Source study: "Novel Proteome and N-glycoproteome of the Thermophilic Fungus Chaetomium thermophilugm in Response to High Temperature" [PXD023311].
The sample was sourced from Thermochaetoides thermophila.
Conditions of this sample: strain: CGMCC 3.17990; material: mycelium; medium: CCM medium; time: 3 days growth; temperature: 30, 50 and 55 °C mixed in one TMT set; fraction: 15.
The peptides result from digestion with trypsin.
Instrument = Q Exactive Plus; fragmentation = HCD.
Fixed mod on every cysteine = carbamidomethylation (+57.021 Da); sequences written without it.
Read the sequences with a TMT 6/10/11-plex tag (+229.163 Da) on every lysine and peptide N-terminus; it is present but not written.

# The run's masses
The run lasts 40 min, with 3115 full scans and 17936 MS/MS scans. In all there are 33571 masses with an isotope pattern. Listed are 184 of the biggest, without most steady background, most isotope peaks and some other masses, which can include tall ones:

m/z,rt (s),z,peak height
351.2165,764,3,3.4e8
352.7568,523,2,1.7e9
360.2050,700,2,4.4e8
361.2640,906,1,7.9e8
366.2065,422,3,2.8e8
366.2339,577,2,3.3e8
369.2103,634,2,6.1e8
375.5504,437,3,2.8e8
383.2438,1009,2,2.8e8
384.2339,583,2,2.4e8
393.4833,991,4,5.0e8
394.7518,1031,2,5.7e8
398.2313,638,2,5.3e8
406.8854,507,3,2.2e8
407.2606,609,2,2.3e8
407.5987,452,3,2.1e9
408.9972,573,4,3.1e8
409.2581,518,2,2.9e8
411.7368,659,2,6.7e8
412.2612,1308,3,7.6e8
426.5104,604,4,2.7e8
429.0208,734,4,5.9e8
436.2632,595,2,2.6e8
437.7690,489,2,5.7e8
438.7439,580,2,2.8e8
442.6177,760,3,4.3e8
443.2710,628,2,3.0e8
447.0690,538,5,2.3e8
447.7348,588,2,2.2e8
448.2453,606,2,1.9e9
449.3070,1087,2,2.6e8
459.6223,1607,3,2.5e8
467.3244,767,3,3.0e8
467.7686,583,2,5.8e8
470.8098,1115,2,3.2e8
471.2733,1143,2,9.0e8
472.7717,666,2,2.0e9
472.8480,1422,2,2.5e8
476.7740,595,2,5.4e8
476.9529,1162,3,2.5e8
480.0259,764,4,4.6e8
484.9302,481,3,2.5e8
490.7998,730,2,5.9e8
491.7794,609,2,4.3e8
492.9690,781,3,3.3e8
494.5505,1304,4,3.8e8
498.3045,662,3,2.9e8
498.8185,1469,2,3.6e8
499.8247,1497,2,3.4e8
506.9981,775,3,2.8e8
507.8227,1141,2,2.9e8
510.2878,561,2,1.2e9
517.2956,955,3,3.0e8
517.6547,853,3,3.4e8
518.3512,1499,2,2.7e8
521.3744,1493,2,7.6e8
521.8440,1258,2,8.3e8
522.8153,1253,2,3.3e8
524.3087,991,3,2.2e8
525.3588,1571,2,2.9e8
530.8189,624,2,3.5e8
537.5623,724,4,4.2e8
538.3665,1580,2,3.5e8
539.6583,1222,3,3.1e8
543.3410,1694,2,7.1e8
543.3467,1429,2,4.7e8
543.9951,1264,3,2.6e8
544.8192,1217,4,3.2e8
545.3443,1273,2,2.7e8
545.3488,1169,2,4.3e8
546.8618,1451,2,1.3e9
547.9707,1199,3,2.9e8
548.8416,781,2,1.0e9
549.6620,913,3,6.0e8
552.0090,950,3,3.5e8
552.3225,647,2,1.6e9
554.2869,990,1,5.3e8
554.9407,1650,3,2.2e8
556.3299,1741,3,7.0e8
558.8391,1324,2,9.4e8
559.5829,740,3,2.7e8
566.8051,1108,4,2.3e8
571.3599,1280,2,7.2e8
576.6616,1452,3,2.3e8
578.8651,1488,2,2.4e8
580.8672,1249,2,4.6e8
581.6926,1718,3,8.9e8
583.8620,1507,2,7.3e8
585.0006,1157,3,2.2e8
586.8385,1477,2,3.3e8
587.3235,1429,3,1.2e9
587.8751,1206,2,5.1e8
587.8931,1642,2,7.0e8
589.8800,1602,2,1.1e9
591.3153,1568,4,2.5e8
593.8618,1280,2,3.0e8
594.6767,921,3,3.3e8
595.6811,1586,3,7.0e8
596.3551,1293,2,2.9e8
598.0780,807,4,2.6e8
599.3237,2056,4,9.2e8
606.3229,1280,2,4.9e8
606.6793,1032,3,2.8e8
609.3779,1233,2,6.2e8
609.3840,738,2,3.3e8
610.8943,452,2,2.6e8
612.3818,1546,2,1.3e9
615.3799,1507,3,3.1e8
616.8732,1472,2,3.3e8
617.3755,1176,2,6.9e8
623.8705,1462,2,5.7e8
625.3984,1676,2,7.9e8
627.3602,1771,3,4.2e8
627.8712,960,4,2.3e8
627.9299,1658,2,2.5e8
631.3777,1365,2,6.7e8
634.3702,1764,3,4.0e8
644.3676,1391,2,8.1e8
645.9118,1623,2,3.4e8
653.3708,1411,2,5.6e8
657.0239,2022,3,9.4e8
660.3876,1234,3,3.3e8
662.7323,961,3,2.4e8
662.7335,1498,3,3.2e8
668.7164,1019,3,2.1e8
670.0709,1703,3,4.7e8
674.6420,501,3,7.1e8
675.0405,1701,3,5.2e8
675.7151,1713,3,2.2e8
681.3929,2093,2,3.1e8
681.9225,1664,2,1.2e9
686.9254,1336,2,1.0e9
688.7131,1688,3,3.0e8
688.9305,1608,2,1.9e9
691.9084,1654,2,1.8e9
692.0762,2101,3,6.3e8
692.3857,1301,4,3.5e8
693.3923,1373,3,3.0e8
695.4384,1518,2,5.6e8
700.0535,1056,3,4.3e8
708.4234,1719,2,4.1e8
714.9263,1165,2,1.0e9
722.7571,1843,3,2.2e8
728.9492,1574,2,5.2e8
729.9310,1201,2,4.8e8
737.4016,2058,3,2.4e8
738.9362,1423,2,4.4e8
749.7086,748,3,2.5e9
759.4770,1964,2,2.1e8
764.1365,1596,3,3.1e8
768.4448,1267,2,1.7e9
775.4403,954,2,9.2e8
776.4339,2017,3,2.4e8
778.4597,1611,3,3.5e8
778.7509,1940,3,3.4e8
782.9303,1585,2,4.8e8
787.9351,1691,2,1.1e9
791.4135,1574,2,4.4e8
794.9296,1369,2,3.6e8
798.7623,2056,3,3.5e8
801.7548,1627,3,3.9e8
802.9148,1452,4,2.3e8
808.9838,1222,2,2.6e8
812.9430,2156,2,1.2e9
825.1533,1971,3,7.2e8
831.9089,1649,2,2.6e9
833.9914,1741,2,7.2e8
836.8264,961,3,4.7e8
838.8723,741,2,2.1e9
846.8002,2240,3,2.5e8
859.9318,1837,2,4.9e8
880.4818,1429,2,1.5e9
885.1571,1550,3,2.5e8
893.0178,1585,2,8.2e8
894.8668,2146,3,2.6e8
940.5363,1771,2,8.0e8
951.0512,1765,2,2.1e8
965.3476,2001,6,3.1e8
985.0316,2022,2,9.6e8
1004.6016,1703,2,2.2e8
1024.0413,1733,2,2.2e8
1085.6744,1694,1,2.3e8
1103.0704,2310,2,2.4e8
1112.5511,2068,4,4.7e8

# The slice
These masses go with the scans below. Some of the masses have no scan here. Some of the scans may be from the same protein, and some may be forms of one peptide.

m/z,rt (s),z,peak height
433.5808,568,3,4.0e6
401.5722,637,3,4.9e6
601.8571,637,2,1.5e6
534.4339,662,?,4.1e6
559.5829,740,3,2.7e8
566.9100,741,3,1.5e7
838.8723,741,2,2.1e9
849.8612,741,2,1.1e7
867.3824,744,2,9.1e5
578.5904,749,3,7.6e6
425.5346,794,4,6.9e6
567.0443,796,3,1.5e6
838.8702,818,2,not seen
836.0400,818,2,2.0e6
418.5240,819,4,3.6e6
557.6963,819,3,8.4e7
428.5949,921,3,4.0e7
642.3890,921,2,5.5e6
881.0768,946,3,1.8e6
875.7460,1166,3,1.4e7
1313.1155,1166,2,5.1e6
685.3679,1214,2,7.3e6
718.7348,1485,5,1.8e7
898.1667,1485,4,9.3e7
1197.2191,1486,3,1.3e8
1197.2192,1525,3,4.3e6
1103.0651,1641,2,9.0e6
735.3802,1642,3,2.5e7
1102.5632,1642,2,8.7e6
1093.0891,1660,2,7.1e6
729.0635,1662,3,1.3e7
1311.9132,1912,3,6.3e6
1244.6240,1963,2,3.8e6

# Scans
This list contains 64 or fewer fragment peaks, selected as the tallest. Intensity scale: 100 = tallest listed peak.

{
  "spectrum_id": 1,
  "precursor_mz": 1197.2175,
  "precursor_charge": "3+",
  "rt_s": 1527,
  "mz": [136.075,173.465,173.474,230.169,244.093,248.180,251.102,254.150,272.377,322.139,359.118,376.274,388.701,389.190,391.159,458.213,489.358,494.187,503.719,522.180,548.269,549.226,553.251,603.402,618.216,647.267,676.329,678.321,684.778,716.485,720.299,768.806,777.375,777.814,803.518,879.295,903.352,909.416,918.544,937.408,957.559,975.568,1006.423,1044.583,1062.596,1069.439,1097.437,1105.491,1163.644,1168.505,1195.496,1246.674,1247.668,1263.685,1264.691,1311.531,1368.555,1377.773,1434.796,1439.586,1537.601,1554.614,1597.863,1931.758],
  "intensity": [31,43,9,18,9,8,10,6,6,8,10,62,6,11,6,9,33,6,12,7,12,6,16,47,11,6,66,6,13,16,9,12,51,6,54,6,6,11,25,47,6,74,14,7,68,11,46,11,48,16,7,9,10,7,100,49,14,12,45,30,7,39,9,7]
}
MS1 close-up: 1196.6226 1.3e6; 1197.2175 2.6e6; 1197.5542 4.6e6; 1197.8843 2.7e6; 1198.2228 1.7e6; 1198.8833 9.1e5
Candidates, best first:
1. SCAQTCCVDGADYSSTYGITTSGDSLNLK, almost certain
Fragment assignments: 136.075 (immonium Y), 230.169 (cleaved tag), 244.093 (int. DGA), 251.102 (int. YS), 322.139 (int. TYG), 359.118 (int. DGAD), 376.274 (y1), 489.358 (y2), 548.269 (b3), 603.402 (y3), 676.329 (b4), 716.485 (y4), 777.375 (b5), 803.518 (y5), 909.416 (a6), 918.544 (y6), 937.408 (b6), 957.559 (y7-H2O), 975.568 (y7), 1044.583 (y8-H2O), 1062.596 (y8), 1069.439 (a7), 1097.437 (b7), 1163.644 (y9), 1246.674 (y10-H2O), 1247.668 (y10-NH3), 1264.691 (y10), 1311.531 (b9), 1368.555 (b10), 1377.773 (y11), 1434.796 (y12), 1439.586 (b11), 1537.601 (b12-NH3), 1554.614 (b12), 1597.863 (y13)

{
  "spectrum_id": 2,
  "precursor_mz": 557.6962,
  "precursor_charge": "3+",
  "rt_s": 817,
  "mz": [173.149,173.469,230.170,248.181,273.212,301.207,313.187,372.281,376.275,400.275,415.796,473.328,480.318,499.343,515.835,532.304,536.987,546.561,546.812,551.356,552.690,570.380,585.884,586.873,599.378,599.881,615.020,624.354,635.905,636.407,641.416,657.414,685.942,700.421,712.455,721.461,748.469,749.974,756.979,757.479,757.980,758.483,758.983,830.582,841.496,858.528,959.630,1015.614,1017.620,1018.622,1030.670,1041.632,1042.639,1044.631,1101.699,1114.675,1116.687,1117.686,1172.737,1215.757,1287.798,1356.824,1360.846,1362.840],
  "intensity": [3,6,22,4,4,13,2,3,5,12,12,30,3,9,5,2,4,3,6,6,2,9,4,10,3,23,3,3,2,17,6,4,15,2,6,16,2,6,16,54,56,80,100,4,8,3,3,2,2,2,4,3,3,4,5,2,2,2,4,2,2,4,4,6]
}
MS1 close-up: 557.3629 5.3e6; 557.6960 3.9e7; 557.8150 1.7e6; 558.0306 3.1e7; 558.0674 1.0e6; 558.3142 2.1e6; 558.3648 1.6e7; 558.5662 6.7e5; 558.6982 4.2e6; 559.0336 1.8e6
Candidates, best first:
1. AVVAAAEKPK, almost certain
Fragment assignments: 230.170 (cleaved tag), 273.212 (a1), 301.207 (b1), 313.187 (int. VAAA), 372.281 (a2), 376.275 (y1), 400.275 (b2), 415.796 (y3++), 473.328 (y2), 480.318 (y4++), 499.343 (b3), 515.835 (y5++), 551.356 (y6++), 570.380 (b4), 586.873 (y7++), 599.881 (b8++), 636.407 (y8++), 641.416 (b5), 685.942 (y9++), 712.455 (b6), 830.582 (y3), 841.496 (b7), 959.630 (y4), 1030.670 (y5), 1101.699 (y6), 1172.737 (y7)

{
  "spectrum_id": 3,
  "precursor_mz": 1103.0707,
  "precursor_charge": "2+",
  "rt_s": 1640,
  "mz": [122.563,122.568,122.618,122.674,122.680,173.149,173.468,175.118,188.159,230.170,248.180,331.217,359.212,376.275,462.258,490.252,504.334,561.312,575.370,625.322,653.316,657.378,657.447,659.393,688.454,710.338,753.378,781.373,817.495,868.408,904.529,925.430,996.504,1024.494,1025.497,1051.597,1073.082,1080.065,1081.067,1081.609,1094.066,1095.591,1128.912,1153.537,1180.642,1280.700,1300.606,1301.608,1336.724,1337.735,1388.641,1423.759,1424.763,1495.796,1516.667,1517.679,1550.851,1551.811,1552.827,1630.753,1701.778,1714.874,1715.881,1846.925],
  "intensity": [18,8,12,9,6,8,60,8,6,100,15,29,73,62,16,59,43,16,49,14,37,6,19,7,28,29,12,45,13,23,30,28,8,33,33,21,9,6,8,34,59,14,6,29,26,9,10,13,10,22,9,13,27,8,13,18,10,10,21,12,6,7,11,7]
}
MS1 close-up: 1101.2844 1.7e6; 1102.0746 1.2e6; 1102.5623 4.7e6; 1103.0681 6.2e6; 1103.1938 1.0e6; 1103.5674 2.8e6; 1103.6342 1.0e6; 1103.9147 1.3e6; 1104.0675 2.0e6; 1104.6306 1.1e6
Candidates, best first:
1. EMYGASGVEFSELAQK selected as M+1, almost certain
Fragment assignments: 230.170 (cleaved tag), 331.217 (a1), 359.212 (b1), 376.275 (y1), 462.258 (a2), 490.252 (b2), 504.334 (y2), 575.370 (y3), 625.322 (a3), 653.316 (b3), 688.454 (y4), 710.338 (b4), 753.378 (a5), 781.373 (b5), 817.495 (y5), 868.408 (b6), 904.529 (y6), 925.430 (b7), 996.504 (a8), 1024.494 (b8), 1025.497 (b8 iso1), 1051.597 (y7), 1153.537 (b9), 1180.642 (y8), 1300.606 (b10), 1301.608 (b10 iso1), 1336.724 (y10), 1337.735 (y10 iso1), 1423.759 (y11), 1424.763 (y11 iso1), 1516.667 (b12), 1517.679 (b12 iso1), 1551.811 (y13), 1552.827 (y13 iso1), 1714.874 (y14), 1715.881 (y14 iso1)

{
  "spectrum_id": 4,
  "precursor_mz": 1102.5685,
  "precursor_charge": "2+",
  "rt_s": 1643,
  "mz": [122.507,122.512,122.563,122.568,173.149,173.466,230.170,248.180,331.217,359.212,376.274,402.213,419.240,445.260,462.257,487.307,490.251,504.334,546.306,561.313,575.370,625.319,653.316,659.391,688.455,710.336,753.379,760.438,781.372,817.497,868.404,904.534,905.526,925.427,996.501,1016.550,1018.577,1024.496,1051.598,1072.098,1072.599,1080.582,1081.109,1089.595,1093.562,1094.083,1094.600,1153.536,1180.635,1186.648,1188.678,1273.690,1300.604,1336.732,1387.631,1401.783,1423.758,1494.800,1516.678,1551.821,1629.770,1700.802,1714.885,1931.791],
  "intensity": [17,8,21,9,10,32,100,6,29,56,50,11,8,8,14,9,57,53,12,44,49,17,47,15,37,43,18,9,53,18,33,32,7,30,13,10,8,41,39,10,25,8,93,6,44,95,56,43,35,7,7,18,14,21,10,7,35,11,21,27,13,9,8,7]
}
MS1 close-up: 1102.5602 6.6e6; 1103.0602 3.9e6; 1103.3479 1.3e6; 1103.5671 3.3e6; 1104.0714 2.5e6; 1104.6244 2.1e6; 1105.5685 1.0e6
Candidates, best first:
1. EMYGASGVEFSELAQK, almost certain
Fragment assignments: 230.170 (cleaved tag), 331.217 (a1), 359.212 (b1), 376.274 (y1), 462.257 (a2), 487.307 (y2-NH3), 490.251 (b2), 504.334 (y2), 575.370 (y3), 625.319 (a3), 653.316 (b3), 688.455 (y4), 710.336 (b4), 753.379 (a5), 781.372 (b5), 817.497 (y5), 868.404 (b6), 904.534 (y6), 925.427 (b7), 996.501 (a8), 1024.496 (b8), 1051.598 (y7), 1093.562 (parent-H2O++), 1153.536 (b9), 1180.635 (y8), 1300.604 (b10), 1336.732 (y10), 1387.631 (b11), 1423.758 (y11), 1494.800 (y12), 1516.678 (b12), 1551.821 (y13), 1629.770 (b13), 1700.802 (b14), 1714.885 (y14)

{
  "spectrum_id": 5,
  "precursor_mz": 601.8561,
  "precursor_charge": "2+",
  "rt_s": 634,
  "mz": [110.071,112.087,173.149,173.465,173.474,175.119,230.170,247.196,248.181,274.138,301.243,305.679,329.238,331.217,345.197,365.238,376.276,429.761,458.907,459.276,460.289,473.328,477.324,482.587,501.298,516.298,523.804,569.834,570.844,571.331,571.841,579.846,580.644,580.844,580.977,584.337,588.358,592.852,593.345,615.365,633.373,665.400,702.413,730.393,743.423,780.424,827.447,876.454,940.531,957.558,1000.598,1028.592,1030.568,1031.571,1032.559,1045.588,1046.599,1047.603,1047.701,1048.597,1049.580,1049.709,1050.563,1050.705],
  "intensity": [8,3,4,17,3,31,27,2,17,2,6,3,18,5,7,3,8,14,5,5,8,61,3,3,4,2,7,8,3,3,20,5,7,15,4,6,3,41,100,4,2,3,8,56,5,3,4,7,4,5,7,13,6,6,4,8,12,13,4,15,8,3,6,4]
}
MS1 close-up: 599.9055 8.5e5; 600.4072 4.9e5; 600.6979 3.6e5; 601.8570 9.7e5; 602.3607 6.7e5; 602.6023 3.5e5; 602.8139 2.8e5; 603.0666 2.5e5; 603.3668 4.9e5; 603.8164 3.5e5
Candidates, best first:
1. DRIETIAR, highly likely
Fragment assignments: 112.087 (immonium R-NH3), 175.119 (y1), 230.170 (cleaved tag), 345.197 (b1), 429.761 (y7++), 460.289 (y4), 501.298 (b2), 592.852 (parent-H2O++), 593.345 (parent-NH3++), 702.413 (y6), 743.423 (b4), 827.447 (b5-NH3), 940.531 (b6-NH3), 957.558 (b6), 1000.598 (a7), 1028.592 (b7)

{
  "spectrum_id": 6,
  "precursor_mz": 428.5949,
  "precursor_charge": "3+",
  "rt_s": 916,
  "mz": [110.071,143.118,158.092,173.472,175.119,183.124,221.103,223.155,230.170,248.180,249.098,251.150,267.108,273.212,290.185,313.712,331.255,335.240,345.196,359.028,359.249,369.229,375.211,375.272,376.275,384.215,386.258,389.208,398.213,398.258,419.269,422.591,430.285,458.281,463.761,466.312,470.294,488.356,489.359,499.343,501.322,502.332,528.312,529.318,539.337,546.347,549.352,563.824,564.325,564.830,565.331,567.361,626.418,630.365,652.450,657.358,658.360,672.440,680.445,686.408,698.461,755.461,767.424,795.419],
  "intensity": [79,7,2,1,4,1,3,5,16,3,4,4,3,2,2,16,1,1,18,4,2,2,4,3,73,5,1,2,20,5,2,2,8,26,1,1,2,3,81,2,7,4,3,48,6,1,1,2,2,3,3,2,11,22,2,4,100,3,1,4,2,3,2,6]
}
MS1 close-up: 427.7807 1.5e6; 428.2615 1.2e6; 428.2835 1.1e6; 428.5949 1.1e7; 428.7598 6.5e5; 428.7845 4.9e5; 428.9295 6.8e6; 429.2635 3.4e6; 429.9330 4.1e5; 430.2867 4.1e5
Candidates, best first:
1. DLAEHLK, almost certain
Fragment assignments: 110.071 (immonium H), 223.155 (int. HL-CO), 230.170 (cleaved tag), 249.098 (int. EH-H2O), 251.150 (int. HL), 267.108 (int. EH), 313.712 (y3++), 345.196 (b1), 359.249 (y1-NH3), 369.229 (y4-H2O++), 376.275 (y1), 389.208 (b5-H2O++), 398.213 (b5++), 422.591 (parent-H2O+++), 430.285 (a2), 458.281 (b2), 470.294 (y6++), 489.359 (y2), 501.322 (a3), 529.318 (b3), 626.418 (y3), 630.365 (a4), 658.360 (b4), 755.461 (y4), 767.424 (a5), 795.419 (b5)

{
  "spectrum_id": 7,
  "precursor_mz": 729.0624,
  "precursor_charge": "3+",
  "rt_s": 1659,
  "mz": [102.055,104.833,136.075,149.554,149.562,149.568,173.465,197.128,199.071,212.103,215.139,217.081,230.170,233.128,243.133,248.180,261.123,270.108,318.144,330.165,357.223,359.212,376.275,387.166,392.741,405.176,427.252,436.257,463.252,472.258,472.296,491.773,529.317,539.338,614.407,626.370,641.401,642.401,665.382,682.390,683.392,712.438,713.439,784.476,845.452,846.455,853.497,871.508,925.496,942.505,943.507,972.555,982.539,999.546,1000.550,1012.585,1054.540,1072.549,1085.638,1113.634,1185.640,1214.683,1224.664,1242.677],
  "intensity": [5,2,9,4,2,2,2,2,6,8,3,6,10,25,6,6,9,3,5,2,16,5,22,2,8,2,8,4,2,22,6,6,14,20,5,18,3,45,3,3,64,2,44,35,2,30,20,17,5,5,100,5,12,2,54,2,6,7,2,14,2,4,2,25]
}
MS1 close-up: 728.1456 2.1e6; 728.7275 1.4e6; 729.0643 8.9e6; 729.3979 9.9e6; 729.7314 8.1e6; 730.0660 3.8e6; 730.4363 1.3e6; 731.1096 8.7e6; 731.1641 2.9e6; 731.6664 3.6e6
Candidates, best first:
1. EIGIAASELEPYGSYK, almost certain
Fragment assignments: 102.055 (immonium E), 136.075 (immonium Y), 199.071 (int. SE-H2O), 215.139 (int. EL-CO), 217.081 (int. SE), 230.170 (cleaved tag), 233.128 (int. PY-CO), 243.133 (int. EL), 261.123 (int. PY), 318.144 (int. PYG), 330.165 (int. SEL), 359.212 (b1), 376.275 (y1), 405.176 (int. PYGS), 463.252 (y6-H2O++), 472.258 (y6++), 472.296 (b2), 529.317 (b3), 539.338 (y2), 614.407 (a4), 626.370 (y3), 642.401 (b4), 665.382 (y4-H2O), 683.392 (y4), 713.439 (b5), 784.476 (b6), 846.455 (y5), 853.497 (b7-H2O), 871.508 (b7), 925.496 (y6-H2O), 943.507 (y6), 972.555 (a8), 982.539 (b8-H2O), 1000.550 (b8), 1054.540 (y7-H2O), 1072.549 (y7), 1085.638 (a9), 1113.634 (b9), 1185.640 (y8), 1214.683 (a10), 1224.664 (b10-H2O), 1242.677 (b10)

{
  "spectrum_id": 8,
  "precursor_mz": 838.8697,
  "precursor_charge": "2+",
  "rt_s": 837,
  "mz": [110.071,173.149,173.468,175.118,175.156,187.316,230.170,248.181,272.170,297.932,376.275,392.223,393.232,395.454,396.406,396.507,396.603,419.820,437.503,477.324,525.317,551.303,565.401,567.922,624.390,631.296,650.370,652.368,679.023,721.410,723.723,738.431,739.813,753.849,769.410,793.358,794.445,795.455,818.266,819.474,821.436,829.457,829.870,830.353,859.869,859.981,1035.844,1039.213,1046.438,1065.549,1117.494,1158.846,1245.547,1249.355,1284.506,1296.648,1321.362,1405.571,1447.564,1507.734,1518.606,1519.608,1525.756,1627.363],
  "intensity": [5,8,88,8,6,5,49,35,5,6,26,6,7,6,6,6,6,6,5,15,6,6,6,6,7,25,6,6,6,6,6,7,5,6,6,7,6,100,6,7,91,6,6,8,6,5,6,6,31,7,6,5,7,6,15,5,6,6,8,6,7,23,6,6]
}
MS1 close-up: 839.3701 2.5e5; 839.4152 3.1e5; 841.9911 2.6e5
Candidates, best first:
1. YGTGYCDAQCPR, almost certain
Fragment assignments: 175.118 (y1), 230.170 (cleaved tag), 272.170 (y2), 393.232 (b1), 551.303 (b3), 631.296 (y5), 829.870 (parent-H2O++), 830.353 (parent-NH3++), 1046.438 (b7), 1117.494 (b8), 1245.547 (b9), 1284.506 (y11), 1405.571 (b10)

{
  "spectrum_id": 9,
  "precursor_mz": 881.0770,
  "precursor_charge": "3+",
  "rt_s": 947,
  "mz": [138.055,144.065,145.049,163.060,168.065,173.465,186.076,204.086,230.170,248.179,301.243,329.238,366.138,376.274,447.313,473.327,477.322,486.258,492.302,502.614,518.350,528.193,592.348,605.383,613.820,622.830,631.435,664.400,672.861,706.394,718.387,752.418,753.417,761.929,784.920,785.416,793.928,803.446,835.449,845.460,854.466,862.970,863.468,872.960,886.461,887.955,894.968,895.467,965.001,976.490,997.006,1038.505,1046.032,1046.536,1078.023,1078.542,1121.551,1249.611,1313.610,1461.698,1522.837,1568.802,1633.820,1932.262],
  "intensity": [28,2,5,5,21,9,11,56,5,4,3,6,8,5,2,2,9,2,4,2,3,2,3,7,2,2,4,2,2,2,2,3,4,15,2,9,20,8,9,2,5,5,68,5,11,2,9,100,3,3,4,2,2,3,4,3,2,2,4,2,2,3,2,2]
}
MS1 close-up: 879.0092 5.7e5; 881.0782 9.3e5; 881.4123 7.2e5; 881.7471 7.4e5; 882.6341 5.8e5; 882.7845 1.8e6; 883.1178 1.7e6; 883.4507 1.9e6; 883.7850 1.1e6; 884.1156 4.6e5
Candidates, best first:
1. VYLM[+15.9949]EN[+1054.3700]DTK, highly likely
Fragment assignments: 138.055 (HexNAc fragment), 144.065 (HexNAc fragment), 168.065 (HexNAc-2H2O), 186.076 (HexNAc-H2O), 204.086 (HexNAc), 230.170 (cleaved tag), 301.243 (a1), 329.238 (b1), 366.138 (HexHexNAc), 376.274 (y1), 477.322 (y2), 492.302 (b2), 528.193 (Hex2HexNAc), 592.348 (y3), 605.383 (b3), 706.394 (y4), 752.418 (b4), 793.928 (Y0++), 895.467 (Y1++), 997.006 (Y2++), 1046.536 (b7-CH4SO), 1078.023 (Y3++)

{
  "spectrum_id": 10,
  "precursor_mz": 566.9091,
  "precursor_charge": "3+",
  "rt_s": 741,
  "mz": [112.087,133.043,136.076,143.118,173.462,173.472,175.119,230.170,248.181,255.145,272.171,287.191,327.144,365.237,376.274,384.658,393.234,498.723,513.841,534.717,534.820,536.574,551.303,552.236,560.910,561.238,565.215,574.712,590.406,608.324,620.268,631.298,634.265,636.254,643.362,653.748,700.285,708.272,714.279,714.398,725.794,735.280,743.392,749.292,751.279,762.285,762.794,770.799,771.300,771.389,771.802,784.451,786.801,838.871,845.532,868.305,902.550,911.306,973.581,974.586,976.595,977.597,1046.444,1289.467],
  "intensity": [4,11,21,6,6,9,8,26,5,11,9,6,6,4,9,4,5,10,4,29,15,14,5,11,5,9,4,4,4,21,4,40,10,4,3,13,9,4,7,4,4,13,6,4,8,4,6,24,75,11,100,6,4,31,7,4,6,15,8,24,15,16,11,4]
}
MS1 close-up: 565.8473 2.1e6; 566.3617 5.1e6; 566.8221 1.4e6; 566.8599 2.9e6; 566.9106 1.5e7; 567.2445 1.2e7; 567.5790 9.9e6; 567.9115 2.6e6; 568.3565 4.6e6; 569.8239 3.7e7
Against scan 8, the neutral mass is about 21.98 Da heavier. Shared peaks include scan 8's b1, b3, y1, y2 and y5.
Candidates, best first:
1. YGTGYCDAQCPR, carrying a sodium ion in place of a proton (+21.982 Da) at an undetermined site, highly likely
Fragment assignments: 112.087 (immonium R-NH3), 133.043 (immonium C(cam)), 136.076 (immonium Y), 175.119 (y1), 230.170 (cleaved tag), 255.145 (y2-NH3), 272.171 (y2), 365.237 (a1), 384.658 (y6++), 393.234 (b1), 551.303 (b3), 560.910 (parent-H2O+++), 561.238 (parent-NH3+++), 574.712 (y9++), 608.324 (b4), 631.298 (y5), 653.748 (y11++), 743.392 (a5), 751.279 (y6-NH3), 771.389 (b5), 911.306 (y7-NH3), 1289.467 (y11-NH3)

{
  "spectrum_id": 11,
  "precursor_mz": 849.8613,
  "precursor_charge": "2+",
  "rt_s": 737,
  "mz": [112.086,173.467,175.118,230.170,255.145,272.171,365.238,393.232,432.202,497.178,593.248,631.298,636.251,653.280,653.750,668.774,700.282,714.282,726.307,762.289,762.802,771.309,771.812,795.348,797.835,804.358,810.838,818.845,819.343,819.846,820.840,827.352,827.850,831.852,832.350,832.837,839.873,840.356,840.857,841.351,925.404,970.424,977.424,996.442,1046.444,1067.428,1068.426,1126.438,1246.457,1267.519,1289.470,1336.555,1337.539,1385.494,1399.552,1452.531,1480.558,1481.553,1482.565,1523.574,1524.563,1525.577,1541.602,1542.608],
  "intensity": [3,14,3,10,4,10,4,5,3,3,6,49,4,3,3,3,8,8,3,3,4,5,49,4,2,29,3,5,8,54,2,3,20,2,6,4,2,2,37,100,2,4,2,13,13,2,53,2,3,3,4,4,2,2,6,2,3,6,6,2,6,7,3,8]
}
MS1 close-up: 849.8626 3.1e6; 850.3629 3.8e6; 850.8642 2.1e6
Candidates, best first:
1. YGTGYCDAQCPR with a sodium ion in place of a proton (+21.982 Da); the site is not settled, about even
Fragment assignments: 112.086 (immonium R-NH3), 175.118 (y1), 230.170 (cleaved tag), 255.145 (y2-NH3), 272.171 (y2), 365.238 (a1), 393.232 (b1), 432.202 (y3), 631.298 (y5), 653.750 (y11++), 840.857 (parent-H2O++), 841.351 (parent-NH3++), 1068.426 (b7), 1267.519 (b9), 1289.470 (y11-NH3)

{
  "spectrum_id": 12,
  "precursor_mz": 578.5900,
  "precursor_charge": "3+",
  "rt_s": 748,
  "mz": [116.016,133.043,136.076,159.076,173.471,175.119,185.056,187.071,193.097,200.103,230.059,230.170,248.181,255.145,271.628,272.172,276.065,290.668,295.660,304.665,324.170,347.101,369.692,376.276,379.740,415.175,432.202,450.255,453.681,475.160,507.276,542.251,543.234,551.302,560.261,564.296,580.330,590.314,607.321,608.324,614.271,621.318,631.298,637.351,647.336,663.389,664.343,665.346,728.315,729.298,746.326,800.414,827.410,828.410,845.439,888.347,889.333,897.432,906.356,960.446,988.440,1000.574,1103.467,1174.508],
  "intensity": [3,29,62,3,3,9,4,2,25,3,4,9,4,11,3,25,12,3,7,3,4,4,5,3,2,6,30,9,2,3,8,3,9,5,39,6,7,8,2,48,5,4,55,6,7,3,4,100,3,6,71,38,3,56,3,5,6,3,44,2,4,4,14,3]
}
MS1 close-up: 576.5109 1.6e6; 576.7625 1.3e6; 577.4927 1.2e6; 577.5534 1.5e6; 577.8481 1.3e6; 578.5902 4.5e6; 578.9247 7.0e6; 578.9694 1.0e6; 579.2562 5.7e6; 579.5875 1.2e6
Candidates, best first: unknown

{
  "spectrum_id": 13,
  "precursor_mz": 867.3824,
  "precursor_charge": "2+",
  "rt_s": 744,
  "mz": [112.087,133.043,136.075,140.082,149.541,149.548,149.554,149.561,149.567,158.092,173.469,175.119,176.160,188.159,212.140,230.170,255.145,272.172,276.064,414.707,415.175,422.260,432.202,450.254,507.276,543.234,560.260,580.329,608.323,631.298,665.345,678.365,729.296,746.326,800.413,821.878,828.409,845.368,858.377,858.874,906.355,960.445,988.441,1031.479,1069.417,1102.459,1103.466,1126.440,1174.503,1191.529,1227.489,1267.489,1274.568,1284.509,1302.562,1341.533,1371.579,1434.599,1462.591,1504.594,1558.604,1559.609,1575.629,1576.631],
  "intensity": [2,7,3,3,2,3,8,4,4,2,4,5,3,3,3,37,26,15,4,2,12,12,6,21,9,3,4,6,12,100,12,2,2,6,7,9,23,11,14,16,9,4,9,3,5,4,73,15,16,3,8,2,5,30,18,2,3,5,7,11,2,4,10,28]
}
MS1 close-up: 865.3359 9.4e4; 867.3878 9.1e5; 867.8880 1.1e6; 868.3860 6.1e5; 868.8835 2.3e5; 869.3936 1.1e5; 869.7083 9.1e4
Candidates, best first: unidentified

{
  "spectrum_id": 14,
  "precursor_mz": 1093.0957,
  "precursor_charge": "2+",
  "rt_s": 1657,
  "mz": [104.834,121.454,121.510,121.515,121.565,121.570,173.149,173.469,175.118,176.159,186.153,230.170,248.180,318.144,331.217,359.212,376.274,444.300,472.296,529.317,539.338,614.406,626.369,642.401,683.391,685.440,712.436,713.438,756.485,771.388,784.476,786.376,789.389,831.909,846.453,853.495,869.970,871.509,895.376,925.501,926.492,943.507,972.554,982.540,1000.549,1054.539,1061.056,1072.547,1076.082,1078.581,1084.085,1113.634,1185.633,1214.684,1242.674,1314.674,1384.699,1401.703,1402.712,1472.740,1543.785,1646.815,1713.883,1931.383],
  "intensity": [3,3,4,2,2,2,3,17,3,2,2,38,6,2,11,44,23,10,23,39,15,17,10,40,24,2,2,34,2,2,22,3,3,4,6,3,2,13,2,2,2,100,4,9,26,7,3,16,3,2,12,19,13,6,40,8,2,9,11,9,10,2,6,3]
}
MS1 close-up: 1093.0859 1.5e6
The same neutral mass as scan 7, in a different charge state and at about the same time. Recurring here: that scan's y1, y2, y3, y4, y5, y6, y7 and y8.
Candidates, best first:
1. EIGIAASELEPYGSYK, almost certain
Fragment assignments: 230.170 (cleaved tag), 318.144 (int. PYG), 331.217 (a1), 359.212 (b1), 376.274 (y1), 444.300 (a2), 472.296 (b2), 529.317 (b3), 539.338 (y2), 614.406 (a4), 626.369 (y3), 642.401 (b4), 683.391 (y4), 685.440 (a5), 713.438 (b5), 756.485 (a6), 784.476 (b6), 846.453 (y5), 853.495 (b7-H2O), 871.509 (b7), 925.501 (y6-H2O), 943.507 (y6), 972.554 (a8), 982.540 (b8-H2O), 1000.549 (b8), 1054.539 (y7-H2O), 1072.547 (y7), 1084.085 (parent-H2O++), 1113.634 (b9), 1185.633 (y8), 1214.684 (a10), 1242.674 (b10), 1314.674 (y9), 1401.703 (y10), 1402.712 (y10 iso1), 1472.740 (y11), 1543.785 (y12), 1713.883 (y14)

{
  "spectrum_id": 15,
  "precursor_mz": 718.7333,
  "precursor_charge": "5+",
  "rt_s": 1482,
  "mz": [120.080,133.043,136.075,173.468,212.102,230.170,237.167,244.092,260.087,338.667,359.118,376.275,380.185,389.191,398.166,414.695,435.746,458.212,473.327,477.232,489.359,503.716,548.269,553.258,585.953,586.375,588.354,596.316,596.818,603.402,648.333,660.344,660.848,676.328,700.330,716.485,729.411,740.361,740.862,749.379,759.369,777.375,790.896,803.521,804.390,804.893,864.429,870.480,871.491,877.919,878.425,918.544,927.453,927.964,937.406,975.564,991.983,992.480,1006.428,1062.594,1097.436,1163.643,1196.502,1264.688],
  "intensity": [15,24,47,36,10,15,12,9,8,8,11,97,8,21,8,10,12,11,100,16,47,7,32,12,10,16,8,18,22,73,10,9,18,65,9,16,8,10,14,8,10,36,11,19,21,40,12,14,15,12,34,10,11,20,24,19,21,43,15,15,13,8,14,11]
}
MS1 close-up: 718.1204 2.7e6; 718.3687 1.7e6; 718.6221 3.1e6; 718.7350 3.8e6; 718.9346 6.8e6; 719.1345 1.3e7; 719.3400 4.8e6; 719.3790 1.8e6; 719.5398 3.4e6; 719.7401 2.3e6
The same neutral mass as scan 1, in a different charge state. The peaks in common include scan 1's y3, y4, y5, y6, y7, y8, y9 and y10.
Candidates, best first:
1. SCAQTCCVDGADYSSTYGITTSGDSLNLK, almost certain
Fragment assignments: 133.043 (immonium C(cam)), 136.075 (immonium Y), 230.170 (cleaved tag), 244.092 (int. DGA), 260.087 (int. SGD), 359.118 (int. DGAD), 376.275 (y1), 477.232 (b2), 489.359 (y2), 548.269 (b3), 586.375 (y3-NH3), 603.402 (y3), 648.333 (a4), 676.328 (b4), 716.485 (y4), 749.379 (a5), 759.369 (b5-H2O), 777.375 (b5), 803.521 (y5), 918.544 (y6), 937.406 (b6), 975.564 (y7), 1062.594 (y8), 1097.436 (b7), 1163.643 (y9), 1196.502 (b8), 1264.688 (y10)

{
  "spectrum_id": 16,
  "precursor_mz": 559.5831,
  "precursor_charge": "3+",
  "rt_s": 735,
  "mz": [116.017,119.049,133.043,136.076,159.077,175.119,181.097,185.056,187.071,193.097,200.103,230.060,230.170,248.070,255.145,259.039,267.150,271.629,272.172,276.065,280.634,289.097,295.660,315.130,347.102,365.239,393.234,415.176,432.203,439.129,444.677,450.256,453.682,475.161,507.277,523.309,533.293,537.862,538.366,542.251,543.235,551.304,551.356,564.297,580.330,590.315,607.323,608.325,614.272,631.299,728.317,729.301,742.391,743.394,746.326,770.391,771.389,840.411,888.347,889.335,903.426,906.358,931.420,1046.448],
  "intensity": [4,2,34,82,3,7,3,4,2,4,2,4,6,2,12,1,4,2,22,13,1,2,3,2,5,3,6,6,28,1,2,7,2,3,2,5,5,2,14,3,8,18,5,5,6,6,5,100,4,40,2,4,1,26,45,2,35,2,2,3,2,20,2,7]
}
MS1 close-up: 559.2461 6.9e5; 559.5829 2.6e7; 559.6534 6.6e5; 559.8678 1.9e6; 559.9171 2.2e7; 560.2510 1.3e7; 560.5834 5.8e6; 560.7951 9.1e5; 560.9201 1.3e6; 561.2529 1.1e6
Same neutral mass as scan 8, in a different charge state, but 2 min earlier. Shared peaks include scan 8's b1, b3, b7, y1, y2 and y5.
Candidates, best first:
1. YGTGYCDAQCPR, almost certain
Fragment assignments: 133.043 (immonium C(cam)), 136.076 (immonium Y), 159.077 (int. GT), 175.119 (y1), 187.071 (int. DA), 200.103 (int. AQ), 230.170 (cleaved tag), 248.070 (int. CD-CO), 255.145 (y2-NH3), 272.172 (y2), 276.065 (int. CD), 280.634 (y4++), 289.097 (int. QC), 315.130 (int. DAQ), 347.102 (int. CDA), 365.239 (a1), 393.234 (b1), 415.176 (y3-NH3), 432.203 (y3), 439.129 (int. YCD), 444.677 (y7-H2O++), 450.256 (b2), 453.682 (y7++), 475.161 (int. CDAQ), 523.309 (a3), 533.293 (b3-H2O), 542.251 (y4-H2O), 543.235 (y4-NH3), 551.304 (b3), 580.330 (a4), 590.315 (b4-H2O), 608.325 (b4), 614.272 (y5-NH3), 631.299 (y5), 728.317 (y6-H2O), 729.301 (y6-NH3), 743.394 (a5), 746.326 (y6), 771.389 (b5), 888.347 (y7-H2O), 889.335 (y7-NH3), 903.426 (a6), 906.358 (y7), 931.420 (b6), 1046.448 (b7)

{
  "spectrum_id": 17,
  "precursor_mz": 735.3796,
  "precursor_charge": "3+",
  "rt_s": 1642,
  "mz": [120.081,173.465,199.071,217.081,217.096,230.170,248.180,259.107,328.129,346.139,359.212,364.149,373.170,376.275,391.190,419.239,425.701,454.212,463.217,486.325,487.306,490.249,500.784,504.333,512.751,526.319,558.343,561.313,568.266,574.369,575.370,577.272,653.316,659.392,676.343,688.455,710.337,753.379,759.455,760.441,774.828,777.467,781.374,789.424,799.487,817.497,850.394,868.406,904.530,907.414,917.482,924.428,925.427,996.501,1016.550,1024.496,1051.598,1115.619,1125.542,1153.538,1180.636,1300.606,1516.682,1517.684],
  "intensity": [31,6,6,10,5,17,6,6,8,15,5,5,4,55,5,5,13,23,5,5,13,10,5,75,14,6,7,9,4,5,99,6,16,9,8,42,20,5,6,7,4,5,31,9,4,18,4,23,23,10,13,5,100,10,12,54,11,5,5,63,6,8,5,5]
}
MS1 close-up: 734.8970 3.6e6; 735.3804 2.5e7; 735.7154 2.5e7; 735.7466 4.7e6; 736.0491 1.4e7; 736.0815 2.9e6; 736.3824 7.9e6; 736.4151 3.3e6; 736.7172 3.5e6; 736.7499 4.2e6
The same neutral mass as scan 4, at another charge and at about the same time. Recurring here: scan 4's y1, y2, y3, y4, y5, y6, y7 and y8.
Candidates, best first:
1. EMYGASGVEFSELAQK, almost certain
Fragment assignments: 120.081 (immonium F), 199.071 (int. SE-H2O), 217.081 (int. SE), 230.170 (cleaved tag), 346.139 (int. EFS-H2O), 359.212 (b1), 364.149 (int. EFS), 373.170 (int. SGVE), 376.275 (y1), 463.217 (int. VEFS), 486.325 (y2-H2O), 487.306 (y2-NH3), 490.249 (b2), 504.333 (y2), 558.343 (y3-NH3), 575.370 (y3), 653.316 (b3), 688.455 (y4), 710.337 (b4), 753.379 (a5), 781.374 (b5), 799.487 (y5-H2O), 817.497 (y5), 850.394 (b6-H2O), 868.406 (b6), 904.530 (y6), 907.414 (b7-H2O), 925.427 (b7), 996.501 (a8), 1024.496 (b8), 1051.598 (y7), 1125.542 (a9), 1153.538 (b9), 1180.636 (y8), 1300.606 (b10), 1516.682 (b12), 1517.684 (b12 iso1)

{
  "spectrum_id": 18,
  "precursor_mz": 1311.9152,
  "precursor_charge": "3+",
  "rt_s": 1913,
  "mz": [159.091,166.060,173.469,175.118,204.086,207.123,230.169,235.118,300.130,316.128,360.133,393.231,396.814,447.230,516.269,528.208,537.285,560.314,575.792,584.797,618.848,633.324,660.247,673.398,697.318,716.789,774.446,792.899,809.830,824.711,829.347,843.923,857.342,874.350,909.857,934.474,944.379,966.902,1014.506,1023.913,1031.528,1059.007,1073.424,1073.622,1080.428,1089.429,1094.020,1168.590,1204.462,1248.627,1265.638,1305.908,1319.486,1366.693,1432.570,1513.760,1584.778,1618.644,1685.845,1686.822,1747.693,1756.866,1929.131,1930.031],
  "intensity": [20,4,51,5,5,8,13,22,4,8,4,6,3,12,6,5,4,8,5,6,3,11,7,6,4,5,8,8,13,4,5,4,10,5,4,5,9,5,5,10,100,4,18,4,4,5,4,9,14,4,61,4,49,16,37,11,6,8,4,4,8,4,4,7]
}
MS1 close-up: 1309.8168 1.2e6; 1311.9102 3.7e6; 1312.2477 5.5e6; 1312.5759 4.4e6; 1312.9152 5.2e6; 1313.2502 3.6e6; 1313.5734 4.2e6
Candidates, best first:
1. YGSCCSEMDIWEANNMATAFTPHPCTIIGQSR, almost certain
Fragment assignments: 159.091 (immonium W), 175.118 (y1), 207.123 (int. PH-CO), 230.169 (cleaved tag), 235.118 (int. PH), 300.130 (int. ANN), 316.128 (int. WE), 360.133 (int. NNM), 393.231 (b1), 447.230 (y4), 516.269 (y9++), 537.285 (b3), 560.314 (y5), 575.792 (y10-H2O++), 584.797 (y10++), 633.324 (y11++), 673.398 (y6), 697.318 (b4), 774.446 (y7), 792.899 (y14++), 829.347 (a5), 857.342 (b5), 934.474 (y8), 944.379 (b6), 1014.506 (y9-NH3), 1031.528 (y9), 1073.424 (b7), 1094.020 (y20++), 1168.590 (y10), 1204.462 (b8), 1265.638 (y11), 1305.908 (parent-H2O+++), 1319.486 (b9), 1366.693 (y12), 1432.570 (b10), 1513.760 (y13), 1584.778 (y14), 1618.644 (b11), 1685.845 (y15), 1747.693 (b12), 1756.866 (y16)

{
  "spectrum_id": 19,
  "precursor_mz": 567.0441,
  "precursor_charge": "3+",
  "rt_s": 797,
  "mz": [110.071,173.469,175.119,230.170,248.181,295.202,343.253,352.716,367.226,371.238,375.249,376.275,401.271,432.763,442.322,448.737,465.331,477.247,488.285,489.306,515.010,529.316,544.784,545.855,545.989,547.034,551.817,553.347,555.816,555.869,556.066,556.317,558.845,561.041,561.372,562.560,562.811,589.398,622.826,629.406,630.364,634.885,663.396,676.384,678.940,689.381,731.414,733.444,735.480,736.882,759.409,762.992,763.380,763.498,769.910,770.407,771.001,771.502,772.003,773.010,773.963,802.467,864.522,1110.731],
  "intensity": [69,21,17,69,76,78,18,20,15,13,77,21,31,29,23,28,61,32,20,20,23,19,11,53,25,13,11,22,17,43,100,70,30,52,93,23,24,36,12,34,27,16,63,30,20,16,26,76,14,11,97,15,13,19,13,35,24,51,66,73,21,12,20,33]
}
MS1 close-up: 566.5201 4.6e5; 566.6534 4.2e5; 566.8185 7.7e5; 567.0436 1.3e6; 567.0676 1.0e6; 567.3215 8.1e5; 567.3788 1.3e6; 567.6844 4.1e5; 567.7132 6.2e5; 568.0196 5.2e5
Candidates, best first:
1. LVPVKN[+0.9840]GKR, highly likely
Fragment assignments: 175.119 (y1), 230.170 (cleaved tag), 295.202 (y3++), 343.253 (b1), 352.716 (y4++), 442.322 (b2), 555.869 (b6++), 561.041 (parent-H2O+++), 561.372 (parent-NH3+++), 589.398 (y3), 629.406 (y7++), 678.940 (y8++), 1110.731 (b6)

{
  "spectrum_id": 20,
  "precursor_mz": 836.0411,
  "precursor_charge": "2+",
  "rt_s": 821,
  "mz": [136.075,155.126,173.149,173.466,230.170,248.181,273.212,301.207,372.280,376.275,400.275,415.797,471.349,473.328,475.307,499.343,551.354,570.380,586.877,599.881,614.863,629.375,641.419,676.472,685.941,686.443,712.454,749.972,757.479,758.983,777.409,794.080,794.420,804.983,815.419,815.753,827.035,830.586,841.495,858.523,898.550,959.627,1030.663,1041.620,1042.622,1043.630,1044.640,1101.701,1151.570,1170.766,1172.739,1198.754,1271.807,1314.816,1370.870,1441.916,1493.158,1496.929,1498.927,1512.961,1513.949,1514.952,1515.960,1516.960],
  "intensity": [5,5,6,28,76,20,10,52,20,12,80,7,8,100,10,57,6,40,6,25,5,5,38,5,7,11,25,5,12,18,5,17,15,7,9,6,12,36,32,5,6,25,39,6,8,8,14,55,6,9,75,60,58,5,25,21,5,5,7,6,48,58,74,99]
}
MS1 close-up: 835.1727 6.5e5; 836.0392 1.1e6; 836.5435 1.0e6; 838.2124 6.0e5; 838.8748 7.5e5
The same neutral mass as scan 2, in a different charge state and at about the same time. Shared peaks include that scan's y3, y4, y5, y6, y6++, y7, y7++ and y9++.
Candidates, best first:
1. AVVAAAEKPK, almost certain
Fragment assignments: 230.170 (cleaved tag), 273.212 (a1), 301.207 (b1), 372.280 (a2), 376.275 (y1), 400.275 (b2), 471.349 (a3), 473.328 (y2), 499.343 (b3), 551.354 (y6++), 570.380 (b4), 586.877 (y7++), 599.881 (b8++), 641.419 (b5), 685.941 (y9++), 686.443 (y9++ iso1), 712.454 (b6), 827.035 (parent-H2O++), 830.586 (y3), 841.495 (b7), 959.627 (y4), 1030.663 (y5), 1101.701 (y6), 1170.766 (a8), 1172.739 (y7), 1198.754 (b8), 1271.807 (y8), 1370.870 (y9)

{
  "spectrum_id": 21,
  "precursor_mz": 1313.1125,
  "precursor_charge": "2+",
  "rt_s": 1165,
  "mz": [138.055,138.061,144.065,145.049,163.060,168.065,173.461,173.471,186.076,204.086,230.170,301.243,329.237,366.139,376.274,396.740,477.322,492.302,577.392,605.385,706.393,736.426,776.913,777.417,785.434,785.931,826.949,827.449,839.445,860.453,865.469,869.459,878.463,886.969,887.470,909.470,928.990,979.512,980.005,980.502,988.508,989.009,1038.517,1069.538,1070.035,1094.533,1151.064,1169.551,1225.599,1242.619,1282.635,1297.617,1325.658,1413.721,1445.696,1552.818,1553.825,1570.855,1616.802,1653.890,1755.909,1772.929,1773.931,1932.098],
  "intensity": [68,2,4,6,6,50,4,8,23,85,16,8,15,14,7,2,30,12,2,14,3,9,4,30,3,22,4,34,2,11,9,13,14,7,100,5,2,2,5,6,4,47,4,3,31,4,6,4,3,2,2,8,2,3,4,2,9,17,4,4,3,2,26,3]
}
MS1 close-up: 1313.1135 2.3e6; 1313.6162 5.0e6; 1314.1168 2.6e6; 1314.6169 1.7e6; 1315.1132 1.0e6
Candidates, best first:
1. VYLMEN[+1054.3700]DTK, highly likely
Fragment assignments: 138.055 (HexNAc fragment), 144.065 (HexNAc fragment), 168.065 (HexNAc-2H2O), 186.076 (HexNAc-H2O), 204.086 (HexNAc), 230.170 (cleaved tag), 301.243 (a1), 329.237 (b1), 366.139 (HexHexNAc), 376.274 (y1), 477.322 (y2), 492.302 (b2), 577.392 (a3), 605.385 (b3), 706.393 (y4), 736.426 (b4), 785.931 (Y0++), 865.469 (b5), 887.470 (Y1++), 979.512 (b6), 989.009 (Y2++), 1070.035 (Y3++), 1094.533 (b7), 1151.064 (Y4++), 1225.599 (y8-NH3), 1242.619 (y8), 1570.855 (Y0), 1773.931 (Y1)

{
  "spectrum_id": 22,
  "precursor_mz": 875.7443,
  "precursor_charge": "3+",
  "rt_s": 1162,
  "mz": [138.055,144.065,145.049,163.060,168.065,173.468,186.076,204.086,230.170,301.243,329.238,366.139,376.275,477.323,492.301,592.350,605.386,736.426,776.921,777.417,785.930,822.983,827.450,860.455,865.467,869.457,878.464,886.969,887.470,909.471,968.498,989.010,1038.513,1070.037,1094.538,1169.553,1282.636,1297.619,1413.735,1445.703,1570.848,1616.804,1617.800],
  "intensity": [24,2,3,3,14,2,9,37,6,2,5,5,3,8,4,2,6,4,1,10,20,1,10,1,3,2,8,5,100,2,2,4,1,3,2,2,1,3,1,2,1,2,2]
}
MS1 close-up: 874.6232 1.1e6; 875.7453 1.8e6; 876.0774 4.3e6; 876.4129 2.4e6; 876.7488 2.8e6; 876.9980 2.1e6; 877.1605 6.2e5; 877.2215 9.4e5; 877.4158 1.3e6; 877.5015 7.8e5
Candidates, best first:
1. VYLMEN[+1054.3700]DTK, highly likely
Fragment assignments: 138.055 (HexNAc fragment), 144.065 (HexNAc fragment), 168.065 (HexNAc-2H2O), 186.076 (HexNAc-H2O), 204.086 (HexNAc), 230.170 (cleaved tag), 301.243 (a1), 329.238 (b1), 366.139 (HexHexNAc), 376.275 (y1), 477.323 (y2), 492.301 (b2), 592.350 (y3), 605.386 (b3), 736.426 (b4), 785.930 (Y0++), 865.467 (b5), 887.470 (Y1++), 989.010 (Y2++), 1070.037 (Y3++), 1094.538 (b7), 1570.848 (Y0)

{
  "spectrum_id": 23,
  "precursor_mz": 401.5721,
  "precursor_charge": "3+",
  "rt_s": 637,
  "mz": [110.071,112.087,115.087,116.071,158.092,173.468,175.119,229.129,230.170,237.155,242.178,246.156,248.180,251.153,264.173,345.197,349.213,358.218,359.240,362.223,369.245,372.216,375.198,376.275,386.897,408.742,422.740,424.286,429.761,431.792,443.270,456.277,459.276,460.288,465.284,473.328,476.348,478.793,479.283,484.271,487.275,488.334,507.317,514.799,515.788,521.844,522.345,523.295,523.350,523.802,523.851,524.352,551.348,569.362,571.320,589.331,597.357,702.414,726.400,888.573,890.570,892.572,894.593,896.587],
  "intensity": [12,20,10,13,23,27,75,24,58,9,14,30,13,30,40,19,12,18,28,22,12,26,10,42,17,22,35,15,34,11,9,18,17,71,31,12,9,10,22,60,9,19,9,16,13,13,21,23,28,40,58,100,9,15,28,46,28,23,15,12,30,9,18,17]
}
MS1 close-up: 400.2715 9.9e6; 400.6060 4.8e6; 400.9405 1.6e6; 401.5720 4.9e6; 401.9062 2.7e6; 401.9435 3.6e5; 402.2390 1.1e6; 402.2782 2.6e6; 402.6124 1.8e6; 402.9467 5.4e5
The same neutral mass as scan 5, in a different charge state and at about the same time. The peaks in common include scan 5's b1, y1, y4, y6 and y7++.
Candidates, best first:
1. DRIETIAR, almost certain
Fragment assignments: 112.087 (immonium R-NH3), 158.092 (y1-NH3), 175.119 (y1), 229.129 (y2-NH3), 230.170 (cleaved tag), 246.156 (y2), 251.153 (b2++), 345.197 (b1), 359.240 (y3), 372.216 (b4++), 422.740 (b5++), 429.761 (y7++), 460.288 (y4), 479.283 (b6++), 484.271 (b2-NH3), 514.799 (b7++), 571.320 (y5-H2O), 589.331 (y5), 597.357 (b3-NH3), 702.414 (y6), 726.400 (b4-NH3)

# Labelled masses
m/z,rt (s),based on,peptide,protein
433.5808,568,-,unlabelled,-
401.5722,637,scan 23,DRIETIAR,"C-1-tetrahydrofolate synthase, cytoplasmic (G0S9H4)"
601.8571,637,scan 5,DRIETIAR,"C-1-tetrahydrofolate synthase, cytoplasmic (G0S9H4)"
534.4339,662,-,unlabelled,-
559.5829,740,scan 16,YGTGYCDAQCPR,Glucanase (G0S477)
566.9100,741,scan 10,YGTGYCDAQCPR with a sodium ion in place of a proton (+21.982 Da); the site is not settled,Glucanase (G0S477)
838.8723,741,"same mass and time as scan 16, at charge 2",YGTGYCDAQCPR,Glucanase (G0S477)
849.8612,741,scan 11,YGTGYCDAQCPR with a sodium ion in place of a proton (+21.982 Da) (unlocalised) (only a guess),"Glucanase (G0S477), if the peptide is right"
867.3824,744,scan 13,unlabelled,-
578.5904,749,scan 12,unlabelled,-
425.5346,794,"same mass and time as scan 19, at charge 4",LVPVKN[+0.9840]GKR,"C-1-tetrahydrofolate synthase, cytoplasmic (G0S9H4)"
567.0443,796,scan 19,LVPVKN[+0.9840]GKR,"C-1-tetrahydrofolate synthase, cytoplasmic (G0S9H4)"
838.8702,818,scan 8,YGTGYCDAQCPR,Glucanase (G0S477)
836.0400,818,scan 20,AVVAAAEKPK,"C-1-tetrahydrofolate synthase, cytoplasmic (G0S9H4)"
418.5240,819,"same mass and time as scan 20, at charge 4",AVVAAAEKPK,"C-1-tetrahydrofolate synthase, cytoplasmic (G0S9H4)"
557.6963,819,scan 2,AVVAAAEKPK,"C-1-tetrahydrofolate synthase, cytoplasmic (G0S9H4)"
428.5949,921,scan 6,DLAEHLK,"C-1-tetrahydrofolate synthase, cytoplasmic (G0S9H4)"
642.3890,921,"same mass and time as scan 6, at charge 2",DLAEHLK,"C-1-tetrahydrofolate synthase, cytoplasmic (G0S9H4)"
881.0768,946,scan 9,VYLM[+15.9949]EN[+1054.3700]DTK,Glucanase (G0S477)
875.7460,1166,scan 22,VYLMEN[+1054.3700]DTK,Glucanase (G0S477)
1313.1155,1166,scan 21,VYLMEN[+1054.3700]DTK,Glucanase (G0S477)
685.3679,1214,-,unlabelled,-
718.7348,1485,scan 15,SCAQTCCVDGADYSSTYGITTSGDSLNLK,Glucanase (G0S477)
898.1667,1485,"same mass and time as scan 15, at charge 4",SCAQTCCVDGADYSSTYGITTSGDSLNLK,Glucanase (G0S477)
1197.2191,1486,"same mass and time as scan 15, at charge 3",SCAQTCCVDGADYSSTYGITTSGDSLNLK,Glucanase (G0S477)
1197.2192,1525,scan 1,SCAQTCCVDGADYSSTYGITTSGDSLNLK,Glucanase (G0S477)
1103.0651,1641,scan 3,EMYGASGVEFSELAQK selected as M+1,"C-1-tetrahydrofolate synthase, cytoplasmic (G0S9H4)"
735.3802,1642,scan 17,EMYGASGVEFSELAQK,"C-1-tetrahydrofolate synthase, cytoplasmic (G0S9H4)"
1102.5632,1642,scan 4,EMYGASGVEFSELAQK,"C-1-tetrahydrofolate synthase, cytoplasmic (G0S9H4)"
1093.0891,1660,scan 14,EIGIAASELEPYGSYK,"C-1-tetrahydrofolate synthase, cytoplasmic (G0S9H4)"
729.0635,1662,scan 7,EIGIAASELEPYGSYK,"C-1-tetrahydrofolate synthase, cytoplasmic (G0S9H4)"
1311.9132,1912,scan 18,YGSCCSEMDIWEANNMATAFTPHPCTIIGQSR,Glucanase (G0S477)
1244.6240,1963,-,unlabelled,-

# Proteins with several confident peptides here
- Scans 1, 8, 9, 10, 15, 16, 18, 21 and 22: 4 peptides of Glucanase (CTHT_0031000, G0S477, Chaetomium thermophilum). These scans cover residues 84-112, 127-135, 186-197 and 225-256 of its 530 residues. Scan 11 may belong here too.
- Scans 2, 3, 4, 5, 6, 7, 14, 17, 19, 20 and 23: 6 peptides of C-1-tetrahydrofolate synthase, cytoplasmic (CTHT_0045900, G0S9H4, Chaetomium thermophilum). These scans cover residues 332-338, 466-481, 608-616, 939-948 and 963-986 of its 1074 residues.